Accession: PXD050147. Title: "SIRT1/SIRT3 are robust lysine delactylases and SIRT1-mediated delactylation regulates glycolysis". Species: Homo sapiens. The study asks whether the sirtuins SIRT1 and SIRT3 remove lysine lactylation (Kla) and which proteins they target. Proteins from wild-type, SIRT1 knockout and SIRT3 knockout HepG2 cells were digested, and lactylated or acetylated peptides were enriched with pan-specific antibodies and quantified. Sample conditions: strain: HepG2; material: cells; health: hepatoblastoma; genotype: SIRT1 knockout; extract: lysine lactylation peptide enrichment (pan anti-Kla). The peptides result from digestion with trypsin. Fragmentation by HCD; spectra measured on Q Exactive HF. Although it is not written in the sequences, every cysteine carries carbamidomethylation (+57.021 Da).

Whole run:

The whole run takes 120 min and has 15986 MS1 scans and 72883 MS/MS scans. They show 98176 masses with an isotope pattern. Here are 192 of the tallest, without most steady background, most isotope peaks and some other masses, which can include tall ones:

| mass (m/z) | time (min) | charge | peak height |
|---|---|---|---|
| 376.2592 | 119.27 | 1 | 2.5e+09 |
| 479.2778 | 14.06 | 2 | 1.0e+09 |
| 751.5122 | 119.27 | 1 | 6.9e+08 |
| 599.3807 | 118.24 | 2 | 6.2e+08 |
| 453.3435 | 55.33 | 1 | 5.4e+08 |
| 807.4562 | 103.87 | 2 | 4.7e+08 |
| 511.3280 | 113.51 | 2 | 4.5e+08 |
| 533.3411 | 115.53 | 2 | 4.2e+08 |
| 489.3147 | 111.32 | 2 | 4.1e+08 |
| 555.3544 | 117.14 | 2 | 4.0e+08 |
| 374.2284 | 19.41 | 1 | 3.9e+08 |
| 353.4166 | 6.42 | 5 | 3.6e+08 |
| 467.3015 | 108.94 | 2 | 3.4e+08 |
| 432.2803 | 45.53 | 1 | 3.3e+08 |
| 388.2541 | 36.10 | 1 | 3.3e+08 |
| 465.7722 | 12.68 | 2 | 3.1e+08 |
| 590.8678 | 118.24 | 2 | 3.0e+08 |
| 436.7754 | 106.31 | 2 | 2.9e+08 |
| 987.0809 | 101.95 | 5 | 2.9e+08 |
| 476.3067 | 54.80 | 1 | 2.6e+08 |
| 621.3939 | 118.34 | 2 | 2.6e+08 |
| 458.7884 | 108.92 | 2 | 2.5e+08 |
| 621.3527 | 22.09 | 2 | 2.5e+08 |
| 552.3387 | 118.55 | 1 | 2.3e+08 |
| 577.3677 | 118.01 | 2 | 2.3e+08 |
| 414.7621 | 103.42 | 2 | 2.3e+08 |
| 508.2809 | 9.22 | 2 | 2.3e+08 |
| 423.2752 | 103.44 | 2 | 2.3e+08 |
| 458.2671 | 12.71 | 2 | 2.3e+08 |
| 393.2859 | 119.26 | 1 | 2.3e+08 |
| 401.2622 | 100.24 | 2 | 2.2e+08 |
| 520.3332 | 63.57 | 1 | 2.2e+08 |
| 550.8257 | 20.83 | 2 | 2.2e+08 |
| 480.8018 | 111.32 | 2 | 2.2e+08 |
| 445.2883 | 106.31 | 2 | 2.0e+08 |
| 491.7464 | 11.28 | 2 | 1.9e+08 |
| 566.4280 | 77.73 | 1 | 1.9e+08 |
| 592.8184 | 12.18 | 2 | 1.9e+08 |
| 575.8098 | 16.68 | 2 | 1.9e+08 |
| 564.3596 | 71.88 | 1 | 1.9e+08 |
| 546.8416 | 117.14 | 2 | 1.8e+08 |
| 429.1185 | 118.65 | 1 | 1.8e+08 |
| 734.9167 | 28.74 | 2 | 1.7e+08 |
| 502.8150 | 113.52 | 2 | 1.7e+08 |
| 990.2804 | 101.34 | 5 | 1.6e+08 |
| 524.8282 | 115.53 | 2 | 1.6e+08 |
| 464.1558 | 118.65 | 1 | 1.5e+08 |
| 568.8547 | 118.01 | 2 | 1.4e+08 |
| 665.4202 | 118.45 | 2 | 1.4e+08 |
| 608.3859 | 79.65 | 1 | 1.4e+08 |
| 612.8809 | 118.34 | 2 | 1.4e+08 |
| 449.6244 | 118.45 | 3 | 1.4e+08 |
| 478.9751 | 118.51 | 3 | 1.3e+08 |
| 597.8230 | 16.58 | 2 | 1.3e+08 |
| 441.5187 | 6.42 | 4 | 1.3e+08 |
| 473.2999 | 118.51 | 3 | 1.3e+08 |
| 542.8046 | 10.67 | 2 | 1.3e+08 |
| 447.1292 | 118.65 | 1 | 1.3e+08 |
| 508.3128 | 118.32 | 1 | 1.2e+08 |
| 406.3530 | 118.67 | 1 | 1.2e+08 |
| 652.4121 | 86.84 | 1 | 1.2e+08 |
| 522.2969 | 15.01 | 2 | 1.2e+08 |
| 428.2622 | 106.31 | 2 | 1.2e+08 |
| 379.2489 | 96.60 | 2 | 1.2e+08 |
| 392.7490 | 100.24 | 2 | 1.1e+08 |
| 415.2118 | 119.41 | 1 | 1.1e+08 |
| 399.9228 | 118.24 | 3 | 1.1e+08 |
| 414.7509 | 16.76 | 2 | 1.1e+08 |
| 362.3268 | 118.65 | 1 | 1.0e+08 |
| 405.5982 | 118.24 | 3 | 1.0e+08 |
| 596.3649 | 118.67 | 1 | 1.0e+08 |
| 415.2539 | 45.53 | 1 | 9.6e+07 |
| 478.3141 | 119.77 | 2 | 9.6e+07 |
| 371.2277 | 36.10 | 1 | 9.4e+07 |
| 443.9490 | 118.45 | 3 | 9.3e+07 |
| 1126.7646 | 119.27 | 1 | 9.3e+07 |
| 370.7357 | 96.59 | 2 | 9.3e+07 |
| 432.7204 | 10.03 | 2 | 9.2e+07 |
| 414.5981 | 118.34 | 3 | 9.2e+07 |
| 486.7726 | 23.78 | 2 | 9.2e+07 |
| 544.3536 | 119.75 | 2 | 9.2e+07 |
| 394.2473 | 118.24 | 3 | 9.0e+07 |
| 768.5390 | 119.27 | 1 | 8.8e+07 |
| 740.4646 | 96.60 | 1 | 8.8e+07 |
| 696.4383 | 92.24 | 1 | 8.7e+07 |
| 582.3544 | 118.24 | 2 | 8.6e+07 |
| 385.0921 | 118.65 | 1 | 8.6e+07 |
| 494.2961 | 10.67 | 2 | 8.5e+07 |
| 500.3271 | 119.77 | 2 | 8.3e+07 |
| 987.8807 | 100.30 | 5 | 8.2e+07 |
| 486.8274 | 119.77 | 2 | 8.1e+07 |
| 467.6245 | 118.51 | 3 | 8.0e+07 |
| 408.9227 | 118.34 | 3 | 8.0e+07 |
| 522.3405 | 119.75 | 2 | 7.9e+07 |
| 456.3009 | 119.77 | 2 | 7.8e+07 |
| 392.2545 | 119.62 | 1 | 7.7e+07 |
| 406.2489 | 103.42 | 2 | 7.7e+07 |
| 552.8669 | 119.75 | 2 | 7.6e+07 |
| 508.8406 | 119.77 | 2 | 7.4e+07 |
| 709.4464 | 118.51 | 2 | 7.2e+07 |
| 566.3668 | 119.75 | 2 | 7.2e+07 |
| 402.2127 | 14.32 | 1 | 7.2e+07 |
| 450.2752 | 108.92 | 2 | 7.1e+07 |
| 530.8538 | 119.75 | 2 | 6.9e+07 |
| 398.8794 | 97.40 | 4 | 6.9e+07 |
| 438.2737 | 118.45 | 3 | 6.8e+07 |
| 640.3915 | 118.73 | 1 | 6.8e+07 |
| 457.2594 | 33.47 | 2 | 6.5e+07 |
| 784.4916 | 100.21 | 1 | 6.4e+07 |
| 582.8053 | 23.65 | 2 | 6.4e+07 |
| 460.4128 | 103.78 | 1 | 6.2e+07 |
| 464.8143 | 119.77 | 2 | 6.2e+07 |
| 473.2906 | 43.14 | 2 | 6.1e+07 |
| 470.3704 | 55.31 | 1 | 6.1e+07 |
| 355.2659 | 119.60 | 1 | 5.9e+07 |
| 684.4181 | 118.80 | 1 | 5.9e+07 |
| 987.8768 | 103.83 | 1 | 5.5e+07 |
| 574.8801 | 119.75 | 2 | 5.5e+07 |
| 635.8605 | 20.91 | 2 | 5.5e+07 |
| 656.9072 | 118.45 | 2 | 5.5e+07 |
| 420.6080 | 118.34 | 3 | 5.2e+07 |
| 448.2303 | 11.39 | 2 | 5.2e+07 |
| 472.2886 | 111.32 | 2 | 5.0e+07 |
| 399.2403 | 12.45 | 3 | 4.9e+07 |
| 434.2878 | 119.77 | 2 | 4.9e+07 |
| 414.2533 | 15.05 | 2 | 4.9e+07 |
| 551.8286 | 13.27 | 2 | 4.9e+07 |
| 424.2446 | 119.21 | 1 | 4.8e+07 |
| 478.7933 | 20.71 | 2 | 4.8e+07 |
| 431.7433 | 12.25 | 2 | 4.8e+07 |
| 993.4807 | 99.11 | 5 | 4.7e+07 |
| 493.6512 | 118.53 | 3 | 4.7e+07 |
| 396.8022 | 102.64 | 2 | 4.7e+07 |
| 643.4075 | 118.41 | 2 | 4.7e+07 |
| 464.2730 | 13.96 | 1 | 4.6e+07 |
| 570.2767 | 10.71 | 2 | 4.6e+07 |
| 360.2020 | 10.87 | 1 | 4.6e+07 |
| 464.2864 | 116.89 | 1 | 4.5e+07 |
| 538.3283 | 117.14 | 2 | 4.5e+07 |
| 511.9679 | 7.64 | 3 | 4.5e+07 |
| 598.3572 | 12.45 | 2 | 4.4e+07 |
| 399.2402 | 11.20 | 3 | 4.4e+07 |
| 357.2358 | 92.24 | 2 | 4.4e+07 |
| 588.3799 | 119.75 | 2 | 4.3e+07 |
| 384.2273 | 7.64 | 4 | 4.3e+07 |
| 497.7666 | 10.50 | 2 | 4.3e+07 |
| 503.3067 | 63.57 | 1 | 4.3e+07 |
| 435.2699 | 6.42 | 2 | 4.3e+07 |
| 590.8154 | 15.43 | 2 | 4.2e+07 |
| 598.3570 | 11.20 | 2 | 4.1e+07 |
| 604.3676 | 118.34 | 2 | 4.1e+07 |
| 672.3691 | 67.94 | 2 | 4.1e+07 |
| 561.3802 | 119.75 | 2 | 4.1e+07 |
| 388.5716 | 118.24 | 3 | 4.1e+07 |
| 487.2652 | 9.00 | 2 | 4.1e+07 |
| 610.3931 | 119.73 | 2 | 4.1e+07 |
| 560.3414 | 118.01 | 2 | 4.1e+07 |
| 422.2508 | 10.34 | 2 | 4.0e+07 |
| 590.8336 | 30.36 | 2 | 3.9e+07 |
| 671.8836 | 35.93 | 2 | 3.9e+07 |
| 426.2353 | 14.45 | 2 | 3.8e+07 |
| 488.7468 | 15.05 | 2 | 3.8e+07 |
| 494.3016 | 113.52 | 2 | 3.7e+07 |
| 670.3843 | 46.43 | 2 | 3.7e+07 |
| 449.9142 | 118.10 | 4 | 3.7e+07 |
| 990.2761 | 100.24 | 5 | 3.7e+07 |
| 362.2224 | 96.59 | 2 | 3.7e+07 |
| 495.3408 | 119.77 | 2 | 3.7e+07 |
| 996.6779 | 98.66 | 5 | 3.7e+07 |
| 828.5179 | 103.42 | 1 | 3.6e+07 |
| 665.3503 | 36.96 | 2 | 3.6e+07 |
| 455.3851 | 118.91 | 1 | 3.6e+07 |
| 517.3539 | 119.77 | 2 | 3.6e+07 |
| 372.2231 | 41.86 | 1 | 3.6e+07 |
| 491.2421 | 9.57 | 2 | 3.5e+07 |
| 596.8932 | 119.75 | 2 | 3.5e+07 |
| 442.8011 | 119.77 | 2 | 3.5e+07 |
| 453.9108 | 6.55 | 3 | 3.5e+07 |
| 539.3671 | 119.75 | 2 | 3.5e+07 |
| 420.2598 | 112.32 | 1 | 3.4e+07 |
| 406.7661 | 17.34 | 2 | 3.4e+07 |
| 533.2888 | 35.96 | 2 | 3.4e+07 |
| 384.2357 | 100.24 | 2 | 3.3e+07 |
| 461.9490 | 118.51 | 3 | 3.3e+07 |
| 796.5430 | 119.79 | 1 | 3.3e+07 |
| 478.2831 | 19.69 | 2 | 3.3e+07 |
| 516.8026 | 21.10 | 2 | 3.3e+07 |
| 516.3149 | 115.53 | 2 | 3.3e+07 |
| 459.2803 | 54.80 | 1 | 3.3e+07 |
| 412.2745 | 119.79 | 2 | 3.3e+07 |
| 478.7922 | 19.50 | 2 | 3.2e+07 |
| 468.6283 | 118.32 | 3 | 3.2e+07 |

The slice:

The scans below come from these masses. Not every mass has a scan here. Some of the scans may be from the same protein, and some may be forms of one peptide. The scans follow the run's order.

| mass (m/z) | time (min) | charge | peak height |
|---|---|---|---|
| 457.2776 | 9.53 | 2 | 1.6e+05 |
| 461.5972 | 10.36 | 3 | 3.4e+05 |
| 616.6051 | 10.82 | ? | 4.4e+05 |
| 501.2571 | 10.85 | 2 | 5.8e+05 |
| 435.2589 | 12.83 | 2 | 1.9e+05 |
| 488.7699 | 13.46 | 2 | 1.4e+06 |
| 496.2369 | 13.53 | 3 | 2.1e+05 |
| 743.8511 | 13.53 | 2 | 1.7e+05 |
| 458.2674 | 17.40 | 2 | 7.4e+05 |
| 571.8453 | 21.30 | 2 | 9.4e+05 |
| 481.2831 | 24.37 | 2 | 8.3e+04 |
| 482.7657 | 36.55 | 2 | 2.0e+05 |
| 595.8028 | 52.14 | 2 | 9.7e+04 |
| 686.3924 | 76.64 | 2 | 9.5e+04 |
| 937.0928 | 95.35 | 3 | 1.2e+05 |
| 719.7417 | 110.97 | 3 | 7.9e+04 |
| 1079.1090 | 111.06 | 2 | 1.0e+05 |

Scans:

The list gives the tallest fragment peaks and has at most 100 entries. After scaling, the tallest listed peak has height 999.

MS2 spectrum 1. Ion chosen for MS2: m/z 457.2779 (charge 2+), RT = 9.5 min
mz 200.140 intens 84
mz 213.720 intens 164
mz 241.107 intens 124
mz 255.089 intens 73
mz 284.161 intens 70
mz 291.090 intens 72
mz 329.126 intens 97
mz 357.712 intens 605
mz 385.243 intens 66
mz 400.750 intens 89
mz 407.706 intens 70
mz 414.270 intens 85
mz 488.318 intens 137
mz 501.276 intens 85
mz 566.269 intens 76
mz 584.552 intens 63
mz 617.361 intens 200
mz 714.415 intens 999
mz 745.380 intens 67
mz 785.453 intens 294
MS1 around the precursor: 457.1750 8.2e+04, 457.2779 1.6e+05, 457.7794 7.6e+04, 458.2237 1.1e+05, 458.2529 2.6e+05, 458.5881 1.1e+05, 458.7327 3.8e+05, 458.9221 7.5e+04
Interpreted peaks: [(488.318, "y3"), (617.361, "y4"), (714.415, "y5"), (357.712, "y5(2+)"), (785.453, "y6"), (200.140, "b2")]
Best hit: KAPEK(+72.02)LR
Chance of being right: 0.85
Protein: Vacuolar protein sorting-associated protein 26A (VPS26A, O75436)

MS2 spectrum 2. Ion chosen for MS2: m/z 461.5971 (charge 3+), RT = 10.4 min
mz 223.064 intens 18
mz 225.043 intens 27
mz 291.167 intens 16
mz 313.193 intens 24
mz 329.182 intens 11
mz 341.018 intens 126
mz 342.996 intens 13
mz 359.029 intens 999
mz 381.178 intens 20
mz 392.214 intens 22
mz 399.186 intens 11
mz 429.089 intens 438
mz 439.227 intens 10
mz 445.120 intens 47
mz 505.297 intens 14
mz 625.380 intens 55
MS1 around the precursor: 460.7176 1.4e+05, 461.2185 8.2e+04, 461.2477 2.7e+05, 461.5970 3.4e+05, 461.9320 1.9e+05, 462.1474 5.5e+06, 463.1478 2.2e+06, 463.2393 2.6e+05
Interpreted peaks: [(625.380, "y5"), (313.193, "y5(2+)"), (329.182, "b2"), (439.227, "b3-18")]
Best hit: K(+72.02)QQTTVPQKPR
Chance of being right: 0.40
Protein: Polymerase delta-interacting protein 3 (POLDIP3, Q9BY77), if the peptide is right

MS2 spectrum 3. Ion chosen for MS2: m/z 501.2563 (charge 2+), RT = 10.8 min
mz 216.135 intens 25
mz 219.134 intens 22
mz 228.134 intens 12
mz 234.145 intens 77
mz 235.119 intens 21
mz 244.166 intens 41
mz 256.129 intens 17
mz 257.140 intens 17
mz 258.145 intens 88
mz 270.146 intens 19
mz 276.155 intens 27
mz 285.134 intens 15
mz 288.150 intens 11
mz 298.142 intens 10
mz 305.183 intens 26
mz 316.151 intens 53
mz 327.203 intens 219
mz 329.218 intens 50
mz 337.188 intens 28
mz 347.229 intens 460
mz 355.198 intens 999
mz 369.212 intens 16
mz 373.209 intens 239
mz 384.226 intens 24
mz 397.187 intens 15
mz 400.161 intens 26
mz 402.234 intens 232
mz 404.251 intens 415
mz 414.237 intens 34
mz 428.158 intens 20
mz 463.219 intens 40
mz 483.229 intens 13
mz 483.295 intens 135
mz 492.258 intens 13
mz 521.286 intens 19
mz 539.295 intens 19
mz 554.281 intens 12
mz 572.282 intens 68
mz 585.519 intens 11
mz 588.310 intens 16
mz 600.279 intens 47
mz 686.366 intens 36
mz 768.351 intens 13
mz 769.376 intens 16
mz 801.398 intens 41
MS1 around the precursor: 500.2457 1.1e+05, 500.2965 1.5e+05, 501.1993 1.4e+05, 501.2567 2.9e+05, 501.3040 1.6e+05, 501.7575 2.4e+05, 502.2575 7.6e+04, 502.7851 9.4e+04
Interpreted peaks: [(234.145, "y2"), (305.183, "y3"), (402.234, "y4"), (539.295, "y5"), (270.146, "y5(2+)"), (686.366, "y6"), (801.398, "y7"), (316.151, "b2"), (463.219, "b3"), (600.279, "b4"), (216.135, "y2-18"), (384.226, "y4-18"), (521.286, "y5-18"), (298.142, "b2-18"), (572.282, "a4"), (492.258, "parent-18(2+)")]
Best hit: K(+72.02)DFHPASK
Chance of being right: 0.90
Protein: Corepressor interacting with RBPJ 1 (CIR1, Q86X95)

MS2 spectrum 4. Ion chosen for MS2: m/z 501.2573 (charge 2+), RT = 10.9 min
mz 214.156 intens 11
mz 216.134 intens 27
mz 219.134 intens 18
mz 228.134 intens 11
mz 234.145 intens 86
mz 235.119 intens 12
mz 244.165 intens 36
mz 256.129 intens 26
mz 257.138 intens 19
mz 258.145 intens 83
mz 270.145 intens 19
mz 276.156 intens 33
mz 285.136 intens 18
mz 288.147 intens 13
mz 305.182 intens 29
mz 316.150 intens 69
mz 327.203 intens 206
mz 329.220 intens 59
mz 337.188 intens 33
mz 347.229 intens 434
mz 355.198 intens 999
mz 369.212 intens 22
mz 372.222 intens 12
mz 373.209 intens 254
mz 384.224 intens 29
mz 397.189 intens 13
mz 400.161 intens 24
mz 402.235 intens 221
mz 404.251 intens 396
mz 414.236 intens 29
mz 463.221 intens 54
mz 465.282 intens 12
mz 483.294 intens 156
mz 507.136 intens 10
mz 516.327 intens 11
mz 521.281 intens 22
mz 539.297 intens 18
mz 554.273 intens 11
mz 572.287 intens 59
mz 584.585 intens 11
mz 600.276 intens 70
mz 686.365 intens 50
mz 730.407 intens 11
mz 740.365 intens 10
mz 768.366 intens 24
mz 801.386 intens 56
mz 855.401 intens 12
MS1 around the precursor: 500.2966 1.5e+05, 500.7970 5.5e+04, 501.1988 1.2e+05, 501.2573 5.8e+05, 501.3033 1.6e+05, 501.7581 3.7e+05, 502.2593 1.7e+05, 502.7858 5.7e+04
Same precursor as scan 3 and at about the same time. Recurring here: scan 3's b4, y2, y3, y4, y5, y5(2+), y6 and y7.
Interpreted peaks: [(234.145, "y2"), (305.182, "y3"), (402.235, "y4"), (539.297, "y5"), (270.145, "y5(2+)"), (686.365, "y6"), (801.386, "y7"), (316.150, "b2"), (463.221, "b3"), (600.276, "b4"), (768.366, "b6"), (855.401, "b7"), (216.134, "y2-18"), (384.224, "y4-18"), (521.281, "y5-18"), (572.287, "a4"), (256.129, "PAS internal"), (400.161, "DFH internal")]
Best hit: K(+72.02)DFHPASK
Chance of being right: 0.90
Protein: Corepressor interacting with RBPJ 1 (CIR1, Q86X95)

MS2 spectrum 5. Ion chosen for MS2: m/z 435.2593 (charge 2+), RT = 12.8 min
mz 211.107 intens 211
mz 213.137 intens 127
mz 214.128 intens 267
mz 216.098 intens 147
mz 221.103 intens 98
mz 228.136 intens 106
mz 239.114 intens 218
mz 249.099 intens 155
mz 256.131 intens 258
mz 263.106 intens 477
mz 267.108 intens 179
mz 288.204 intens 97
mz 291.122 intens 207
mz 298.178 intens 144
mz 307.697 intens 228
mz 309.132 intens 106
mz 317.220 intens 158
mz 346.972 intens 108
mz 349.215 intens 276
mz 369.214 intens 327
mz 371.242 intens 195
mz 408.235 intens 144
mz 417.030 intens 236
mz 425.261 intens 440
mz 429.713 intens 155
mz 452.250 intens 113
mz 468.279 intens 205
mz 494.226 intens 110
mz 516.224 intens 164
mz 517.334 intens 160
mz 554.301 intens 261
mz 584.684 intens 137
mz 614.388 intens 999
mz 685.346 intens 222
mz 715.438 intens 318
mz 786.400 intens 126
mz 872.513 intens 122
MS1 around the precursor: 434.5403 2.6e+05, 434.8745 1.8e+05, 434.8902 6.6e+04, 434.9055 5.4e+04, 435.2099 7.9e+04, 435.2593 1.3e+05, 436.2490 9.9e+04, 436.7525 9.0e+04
Interpreted peaks: [(317.220, "y3"), (517.334, "y4"), (614.388, "y5"), (307.697, "y5(2+)"), (715.438, "y6"), (256.131, "b3"), (349.215, "y6-18(2+)"), (228.136, "a3"), (369.214, "PK(+72.02)A internal")]
Best hit: GPTPK(+72.02)AVK
Chance of being right: 0.85
Protein: TATA-binding protein-associated factor 172 (BTAF1, O14981)

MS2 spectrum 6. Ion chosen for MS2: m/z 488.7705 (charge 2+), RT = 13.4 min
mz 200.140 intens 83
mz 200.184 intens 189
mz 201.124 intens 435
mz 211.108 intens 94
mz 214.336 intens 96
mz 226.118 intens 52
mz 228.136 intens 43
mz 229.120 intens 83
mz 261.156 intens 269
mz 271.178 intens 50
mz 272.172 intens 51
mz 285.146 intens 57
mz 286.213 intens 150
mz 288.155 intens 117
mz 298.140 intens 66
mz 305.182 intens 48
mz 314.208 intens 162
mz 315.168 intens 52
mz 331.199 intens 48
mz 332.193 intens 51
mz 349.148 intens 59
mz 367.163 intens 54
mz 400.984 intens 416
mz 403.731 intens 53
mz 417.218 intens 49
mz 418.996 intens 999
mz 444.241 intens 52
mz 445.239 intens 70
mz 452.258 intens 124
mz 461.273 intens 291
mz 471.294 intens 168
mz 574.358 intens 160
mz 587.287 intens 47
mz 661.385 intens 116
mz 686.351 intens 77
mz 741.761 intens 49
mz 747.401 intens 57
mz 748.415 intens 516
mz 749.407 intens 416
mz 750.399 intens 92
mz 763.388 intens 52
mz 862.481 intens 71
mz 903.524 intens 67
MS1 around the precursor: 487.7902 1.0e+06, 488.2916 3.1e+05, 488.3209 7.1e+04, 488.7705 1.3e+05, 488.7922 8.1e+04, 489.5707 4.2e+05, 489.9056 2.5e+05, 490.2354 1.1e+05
Interpreted peaks: [(261.156, "y2"), (461.273, "y3"), (574.358, "y4"), (661.385, "y5"), (331.199, "y5(2+)"), (748.415, "y6"), (229.120, "b2"), (444.241, "y3-17"), (211.108, "b2-18"), (298.140, "b3-18"), (201.124, "a2"), (288.155, "a3")]
Best hit: EVSSLK(+72.02)NK
Chance of being right: 0.75
Protein: Myosin-9 (MYH9, P35579), if the peptide is right

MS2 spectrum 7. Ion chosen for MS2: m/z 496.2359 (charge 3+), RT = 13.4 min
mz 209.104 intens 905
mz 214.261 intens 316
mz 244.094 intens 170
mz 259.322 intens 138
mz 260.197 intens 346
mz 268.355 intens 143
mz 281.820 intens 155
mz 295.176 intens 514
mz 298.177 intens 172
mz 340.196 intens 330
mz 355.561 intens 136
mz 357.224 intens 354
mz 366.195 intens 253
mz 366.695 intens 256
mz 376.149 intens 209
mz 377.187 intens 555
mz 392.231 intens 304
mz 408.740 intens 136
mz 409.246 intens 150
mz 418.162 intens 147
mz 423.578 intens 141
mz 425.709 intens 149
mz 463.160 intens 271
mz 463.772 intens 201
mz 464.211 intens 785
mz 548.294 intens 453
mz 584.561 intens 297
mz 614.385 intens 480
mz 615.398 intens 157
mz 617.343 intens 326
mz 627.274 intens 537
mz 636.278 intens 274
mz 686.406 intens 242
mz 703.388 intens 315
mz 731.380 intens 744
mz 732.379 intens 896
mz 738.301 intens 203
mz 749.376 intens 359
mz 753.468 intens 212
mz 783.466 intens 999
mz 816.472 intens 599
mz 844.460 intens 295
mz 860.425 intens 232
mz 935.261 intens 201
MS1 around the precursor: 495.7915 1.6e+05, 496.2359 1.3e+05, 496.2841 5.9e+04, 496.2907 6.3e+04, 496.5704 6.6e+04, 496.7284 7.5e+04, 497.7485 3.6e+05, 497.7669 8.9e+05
Interpreted peaks: [(464.211, "y4"), (627.274, "y5"), (357.224, "b2"), (617.343, "b4"), (732.379, "b5"), (860.425, "b6"), (738.301, "y6-17"), (340.196, "b2-17"), (376.149, "PYD internal")]
Best hit: K(+72.02)RPYDQYSSDR
Chance of being right: 0.90
Protein: Chromodomain-helicase-DNA-binding protein 2 (CHD2, O14647)

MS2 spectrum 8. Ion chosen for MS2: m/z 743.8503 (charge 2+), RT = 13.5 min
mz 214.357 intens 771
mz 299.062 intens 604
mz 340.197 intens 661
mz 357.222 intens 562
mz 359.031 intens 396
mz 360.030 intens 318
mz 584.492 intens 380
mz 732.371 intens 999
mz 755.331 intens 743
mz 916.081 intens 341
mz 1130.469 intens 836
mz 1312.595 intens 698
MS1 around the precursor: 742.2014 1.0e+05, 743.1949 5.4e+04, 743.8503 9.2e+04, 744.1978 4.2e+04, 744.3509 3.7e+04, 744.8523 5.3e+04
Interpreted peaks: [(755.331, "y6"), (1130.469, "y9"), (357.222, "b2"), (732.371, "b5"), (1312.595, "b10"), (340.197, "b2-17")]
Best hit: K(+72.02)RPYDQYSSDR
Chance of being right: 0.40
Protein: Chromodomain-helicase-DNA-binding protein 2 (CHD2, O14647), if the peptide is right

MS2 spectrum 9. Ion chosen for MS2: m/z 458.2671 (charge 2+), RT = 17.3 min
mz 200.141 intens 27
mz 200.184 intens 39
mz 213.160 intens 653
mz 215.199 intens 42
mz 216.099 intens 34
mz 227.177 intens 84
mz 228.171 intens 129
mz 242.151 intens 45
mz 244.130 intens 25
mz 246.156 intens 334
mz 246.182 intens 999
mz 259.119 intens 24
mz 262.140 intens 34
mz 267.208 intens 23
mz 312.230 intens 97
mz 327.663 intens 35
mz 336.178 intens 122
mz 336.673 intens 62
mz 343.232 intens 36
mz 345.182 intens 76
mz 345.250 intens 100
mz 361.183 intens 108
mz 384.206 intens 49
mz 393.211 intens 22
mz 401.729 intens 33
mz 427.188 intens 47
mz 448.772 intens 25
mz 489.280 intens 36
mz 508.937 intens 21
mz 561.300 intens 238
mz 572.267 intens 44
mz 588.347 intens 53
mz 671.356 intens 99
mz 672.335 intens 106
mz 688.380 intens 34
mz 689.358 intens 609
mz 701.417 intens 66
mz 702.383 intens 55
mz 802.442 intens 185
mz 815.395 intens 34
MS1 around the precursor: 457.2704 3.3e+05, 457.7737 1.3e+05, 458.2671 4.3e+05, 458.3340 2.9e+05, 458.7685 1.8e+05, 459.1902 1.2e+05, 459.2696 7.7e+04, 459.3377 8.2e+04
Interpreted peaks: [(246.156, "y2"), (361.183, "y3"), (561.300, "y4"), (689.358, "y5"), (345.182, "y5(2+)"), (802.442, "y6"), (401.729, "y6(2+)"), (227.177, "b2"), (672.335, "y5-17"), (336.178, "y5-18(2+)"), (336.673, "y5-17(2+)"), (393.211, "y6-17(2+)"), (242.151, "LQ internal")]
Best hit: LLQK(+72.02)DAR
Chance of being right: 0.90
Protein: Polymerase delta-interacting protein 3 (POLDIP3, Q9BY77)

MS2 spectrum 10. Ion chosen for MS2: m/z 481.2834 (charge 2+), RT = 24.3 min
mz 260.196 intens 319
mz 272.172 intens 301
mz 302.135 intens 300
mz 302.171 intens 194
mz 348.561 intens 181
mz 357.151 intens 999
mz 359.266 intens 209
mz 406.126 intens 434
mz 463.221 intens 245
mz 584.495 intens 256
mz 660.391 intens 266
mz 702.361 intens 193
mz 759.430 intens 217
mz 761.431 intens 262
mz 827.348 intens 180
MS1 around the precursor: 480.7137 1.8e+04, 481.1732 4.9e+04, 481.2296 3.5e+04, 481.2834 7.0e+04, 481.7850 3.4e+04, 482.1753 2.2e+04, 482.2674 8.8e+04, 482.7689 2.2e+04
Interpreted peaks: [(260.196, "y2"), (660.391, "y5"), (761.431, "y6"), (302.171, "b3"), (702.361, "b6"), (302.135, "TEA internal")]
Best hit: VTTEAK(+72.02)LK
Chance of being right: 0.35
Protein: Myosin-9 (MYH9, P35579), if the peptide is right

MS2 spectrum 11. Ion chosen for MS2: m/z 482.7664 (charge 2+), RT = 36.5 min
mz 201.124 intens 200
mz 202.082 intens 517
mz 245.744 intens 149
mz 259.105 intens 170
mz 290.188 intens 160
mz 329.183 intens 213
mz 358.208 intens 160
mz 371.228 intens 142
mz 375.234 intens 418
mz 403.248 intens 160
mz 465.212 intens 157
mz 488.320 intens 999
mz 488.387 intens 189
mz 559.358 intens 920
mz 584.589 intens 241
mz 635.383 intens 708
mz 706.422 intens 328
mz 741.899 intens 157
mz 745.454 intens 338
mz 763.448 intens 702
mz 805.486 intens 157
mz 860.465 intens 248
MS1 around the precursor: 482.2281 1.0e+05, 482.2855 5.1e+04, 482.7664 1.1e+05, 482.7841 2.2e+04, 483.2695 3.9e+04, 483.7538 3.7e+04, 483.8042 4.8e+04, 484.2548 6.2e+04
Interpreted peaks: [(375.234, "y2"), (488.320, "y3"), (559.358, "y4"), (706.422, "y5"), (763.448, "y6"), (202.082, "b2"), (259.105, "b3"), (358.208, "y2-17")]
Best hit: NSGFALK(+72.02)R
Chance of being right: 0.90
Protein: Corepressor interacting with RBPJ 1 (CIR1, Q86X95)

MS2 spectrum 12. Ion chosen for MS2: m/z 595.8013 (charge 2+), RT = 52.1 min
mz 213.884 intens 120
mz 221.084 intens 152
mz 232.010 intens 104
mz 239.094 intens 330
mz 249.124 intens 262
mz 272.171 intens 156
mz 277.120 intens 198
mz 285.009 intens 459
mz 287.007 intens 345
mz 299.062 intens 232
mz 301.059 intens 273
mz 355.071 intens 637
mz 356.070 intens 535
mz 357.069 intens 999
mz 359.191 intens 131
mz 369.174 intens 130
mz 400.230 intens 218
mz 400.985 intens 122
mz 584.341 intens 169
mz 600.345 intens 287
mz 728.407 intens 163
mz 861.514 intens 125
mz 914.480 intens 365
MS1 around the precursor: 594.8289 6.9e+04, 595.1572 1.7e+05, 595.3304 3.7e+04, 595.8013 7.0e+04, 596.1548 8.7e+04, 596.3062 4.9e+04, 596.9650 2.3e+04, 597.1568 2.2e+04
Interpreted peaks: [(272.171, "y2"), (400.230, "y4"), (600.345, "y5"), (728.407, "y6"), (914.480, "y7"), (277.120, "b2"), (249.124, "a2")]
Best hit: FEWQK(+72.02)GAPR
Chance of being right: 0.90
Protein: Corepressor interacting with RBPJ 1 (CIR1, Q86X95)

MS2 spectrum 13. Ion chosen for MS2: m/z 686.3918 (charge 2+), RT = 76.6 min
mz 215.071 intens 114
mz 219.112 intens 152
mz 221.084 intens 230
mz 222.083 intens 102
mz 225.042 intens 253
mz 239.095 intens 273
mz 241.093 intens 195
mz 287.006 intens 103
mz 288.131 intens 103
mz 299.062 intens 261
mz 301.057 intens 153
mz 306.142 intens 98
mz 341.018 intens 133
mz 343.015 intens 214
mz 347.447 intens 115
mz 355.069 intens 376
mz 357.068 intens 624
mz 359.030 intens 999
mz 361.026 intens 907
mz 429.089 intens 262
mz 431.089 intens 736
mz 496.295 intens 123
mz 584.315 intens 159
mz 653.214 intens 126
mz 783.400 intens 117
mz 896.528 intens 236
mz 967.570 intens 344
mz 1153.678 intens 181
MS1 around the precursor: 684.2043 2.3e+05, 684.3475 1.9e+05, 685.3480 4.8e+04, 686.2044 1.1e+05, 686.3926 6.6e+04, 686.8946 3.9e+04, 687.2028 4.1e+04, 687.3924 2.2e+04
Interpreted peaks: [(496.295, "y4"), (896.528, "y7"), (967.570, "y8"), (1153.678, "y10"), (219.112, "b2"), (306.142, "b3"), (288.131, "b3-18")]
Best hit: AFSVASK(+72.02)LALHR
Chance of being right: 0.35
Protein: Zinc finger protein 672 (ZNF672, Q499Z4), if the peptide is right

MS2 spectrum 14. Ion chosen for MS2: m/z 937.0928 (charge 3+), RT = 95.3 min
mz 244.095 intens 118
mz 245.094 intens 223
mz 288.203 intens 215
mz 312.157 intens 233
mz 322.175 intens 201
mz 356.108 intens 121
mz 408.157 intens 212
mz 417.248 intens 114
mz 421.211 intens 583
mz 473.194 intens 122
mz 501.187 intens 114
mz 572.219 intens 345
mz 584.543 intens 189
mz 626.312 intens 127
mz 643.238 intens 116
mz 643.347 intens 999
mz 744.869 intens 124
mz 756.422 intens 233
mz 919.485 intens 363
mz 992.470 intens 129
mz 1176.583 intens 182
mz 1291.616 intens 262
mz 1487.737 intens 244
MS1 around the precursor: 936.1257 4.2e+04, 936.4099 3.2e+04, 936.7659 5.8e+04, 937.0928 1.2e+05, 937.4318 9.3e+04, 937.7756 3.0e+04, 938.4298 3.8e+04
Interpreted peaks: [(288.203, "y2"), (417.248, "y3"), (643.347, "y5"), (322.175, "y5(2+)"), (756.422, "y6"), (919.485, "y7"), (1176.583, "y9"), (1291.616, "y10"), (1487.737, "y12"), (421.211, "b3"), (626.312, "y5-17"), (244.095, "DQ internal"), (245.094, "PM(+15.99) internal"), (312.157, "PVD internal"), (408.157, "PM(+15.99)Y internal")]
Best hit: GYK(+72.02)YN(+0.98)PM(+15.99)YSEPVDQEYLPEELR
Chance of being right: 0.35
Protein: ATPase WRNIP1 (WRNIP1, Q96S55), if the peptide is right

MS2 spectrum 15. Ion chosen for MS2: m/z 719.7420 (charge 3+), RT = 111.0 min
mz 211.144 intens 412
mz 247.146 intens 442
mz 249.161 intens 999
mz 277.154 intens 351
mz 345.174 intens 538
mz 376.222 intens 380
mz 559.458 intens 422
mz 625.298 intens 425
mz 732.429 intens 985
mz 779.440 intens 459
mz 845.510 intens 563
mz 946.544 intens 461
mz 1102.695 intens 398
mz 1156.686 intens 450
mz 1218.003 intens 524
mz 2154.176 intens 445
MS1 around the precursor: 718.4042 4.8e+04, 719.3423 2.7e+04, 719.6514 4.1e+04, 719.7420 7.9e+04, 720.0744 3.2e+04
Interpreted peaks: [(732.429, "y6"), (845.510, "y7"), (946.544, "y8"), (1156.686, "y10"), (277.154, "b2"), (376.222, "b3"), (249.161, "a2"), (211.144, "PL internal"), (247.146, "VF internal"), (345.174, "SGK(+72.02) internal")]
Best hit: YIVFVTNYPLTISGK(+72.02)IQK at M+1
Chance of being right: 0.40
Protein: Medium-chain acyl-CoA ligase ACSF2, mitochondrial (ACSF2, Q96CM8), if the peptide is right

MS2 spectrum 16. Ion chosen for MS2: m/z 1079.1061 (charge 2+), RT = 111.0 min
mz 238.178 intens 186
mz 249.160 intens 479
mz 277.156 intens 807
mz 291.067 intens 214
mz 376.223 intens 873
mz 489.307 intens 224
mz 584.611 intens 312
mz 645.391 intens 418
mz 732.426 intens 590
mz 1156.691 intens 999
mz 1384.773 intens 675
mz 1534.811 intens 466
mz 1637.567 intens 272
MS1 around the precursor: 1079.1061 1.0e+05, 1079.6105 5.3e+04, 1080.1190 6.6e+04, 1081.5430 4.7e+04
Interpreted peaks: [(645.391, "y5"), (732.426, "y6"), (1156.691, "y10"), (277.156, "b2"), (376.223, "b3"), (249.160, "a2")]
Best hit: YIVFVTNYPLTISGK(+72.02)IQK at M+1
Chance of being right: 0.40
Protein: Medium-chain acyl-CoA ligase ACSF2, mitochondrial (ACSF2, Q96CM8), if the peptide is right

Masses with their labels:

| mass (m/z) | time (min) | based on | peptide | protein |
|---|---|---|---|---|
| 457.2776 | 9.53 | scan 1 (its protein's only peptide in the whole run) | KAPEK(+72.02)LR | VPS26A (rests on one peptide) |
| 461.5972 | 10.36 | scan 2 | K(+72.02)QQTTVPQKPR (only a guess) | POLDIP3, if the peptide is right |
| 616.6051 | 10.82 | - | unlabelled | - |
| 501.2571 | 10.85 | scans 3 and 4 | K(+72.02)DFHPASK | CIR1 |
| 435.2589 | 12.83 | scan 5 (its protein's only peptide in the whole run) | GPTPK(+72.02)AVK | BTAF1 (rests on one peptide) |
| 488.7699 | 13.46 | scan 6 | EVSSLK(+72.02)NK (uncertain) | MYH9, if the peptide is right |
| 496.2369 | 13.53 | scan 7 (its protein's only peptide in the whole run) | K(+72.02)RPYDQYSSDR | CHD2 (rests on one peptide) |
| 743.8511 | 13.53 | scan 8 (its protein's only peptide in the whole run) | K(+72.02)RPYDQYSSDR (only a guess) | CHD2, if the peptide is right (rests on one peptide) |
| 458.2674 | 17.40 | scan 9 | LLQK(+72.02)DAR | POLDIP3 |
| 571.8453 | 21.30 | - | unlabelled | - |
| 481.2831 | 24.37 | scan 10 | VTTEAK(+72.02)LK (only a guess) | MYH9, if the peptide is right |
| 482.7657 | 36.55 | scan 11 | NSGFALK(+72.02)R | CIR1 |
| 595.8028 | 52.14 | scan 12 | FEWQK(+72.02)GAPR | CIR1 |
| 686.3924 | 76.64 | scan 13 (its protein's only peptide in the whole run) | AFSVASK(+72.02)LALHR (only a guess) | ZNF672, if the peptide is right (rests on one peptide) |
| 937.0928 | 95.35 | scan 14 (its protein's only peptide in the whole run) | GYK(+72.02)YN(+0.98)PM(+15.99)YSEPVDQEYLPEELR (only a guess) | WRNIP1, if the peptide is right (rests on one peptide) |
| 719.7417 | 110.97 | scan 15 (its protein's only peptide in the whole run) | YIVFVTNYPLTISGK(+72.02)IQK at M+1 (only a guess) | ACSF2, if the peptide is right (rests on one peptide) |
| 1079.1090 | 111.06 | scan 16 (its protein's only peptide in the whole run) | YIVFVTNYPLTISGK(+72.02)IQK at M+1 (only a guess) | ACSF2, if the peptide is right (rests on one peptide) |

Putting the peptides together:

- Scans 3, 4, 11 and 12: 3 peptides of Corepressor interacting with RBPJ 1 (CIR1, Q86X95). These scans cover residues 12-19, 96-104 and 176-183 of its 450 residues.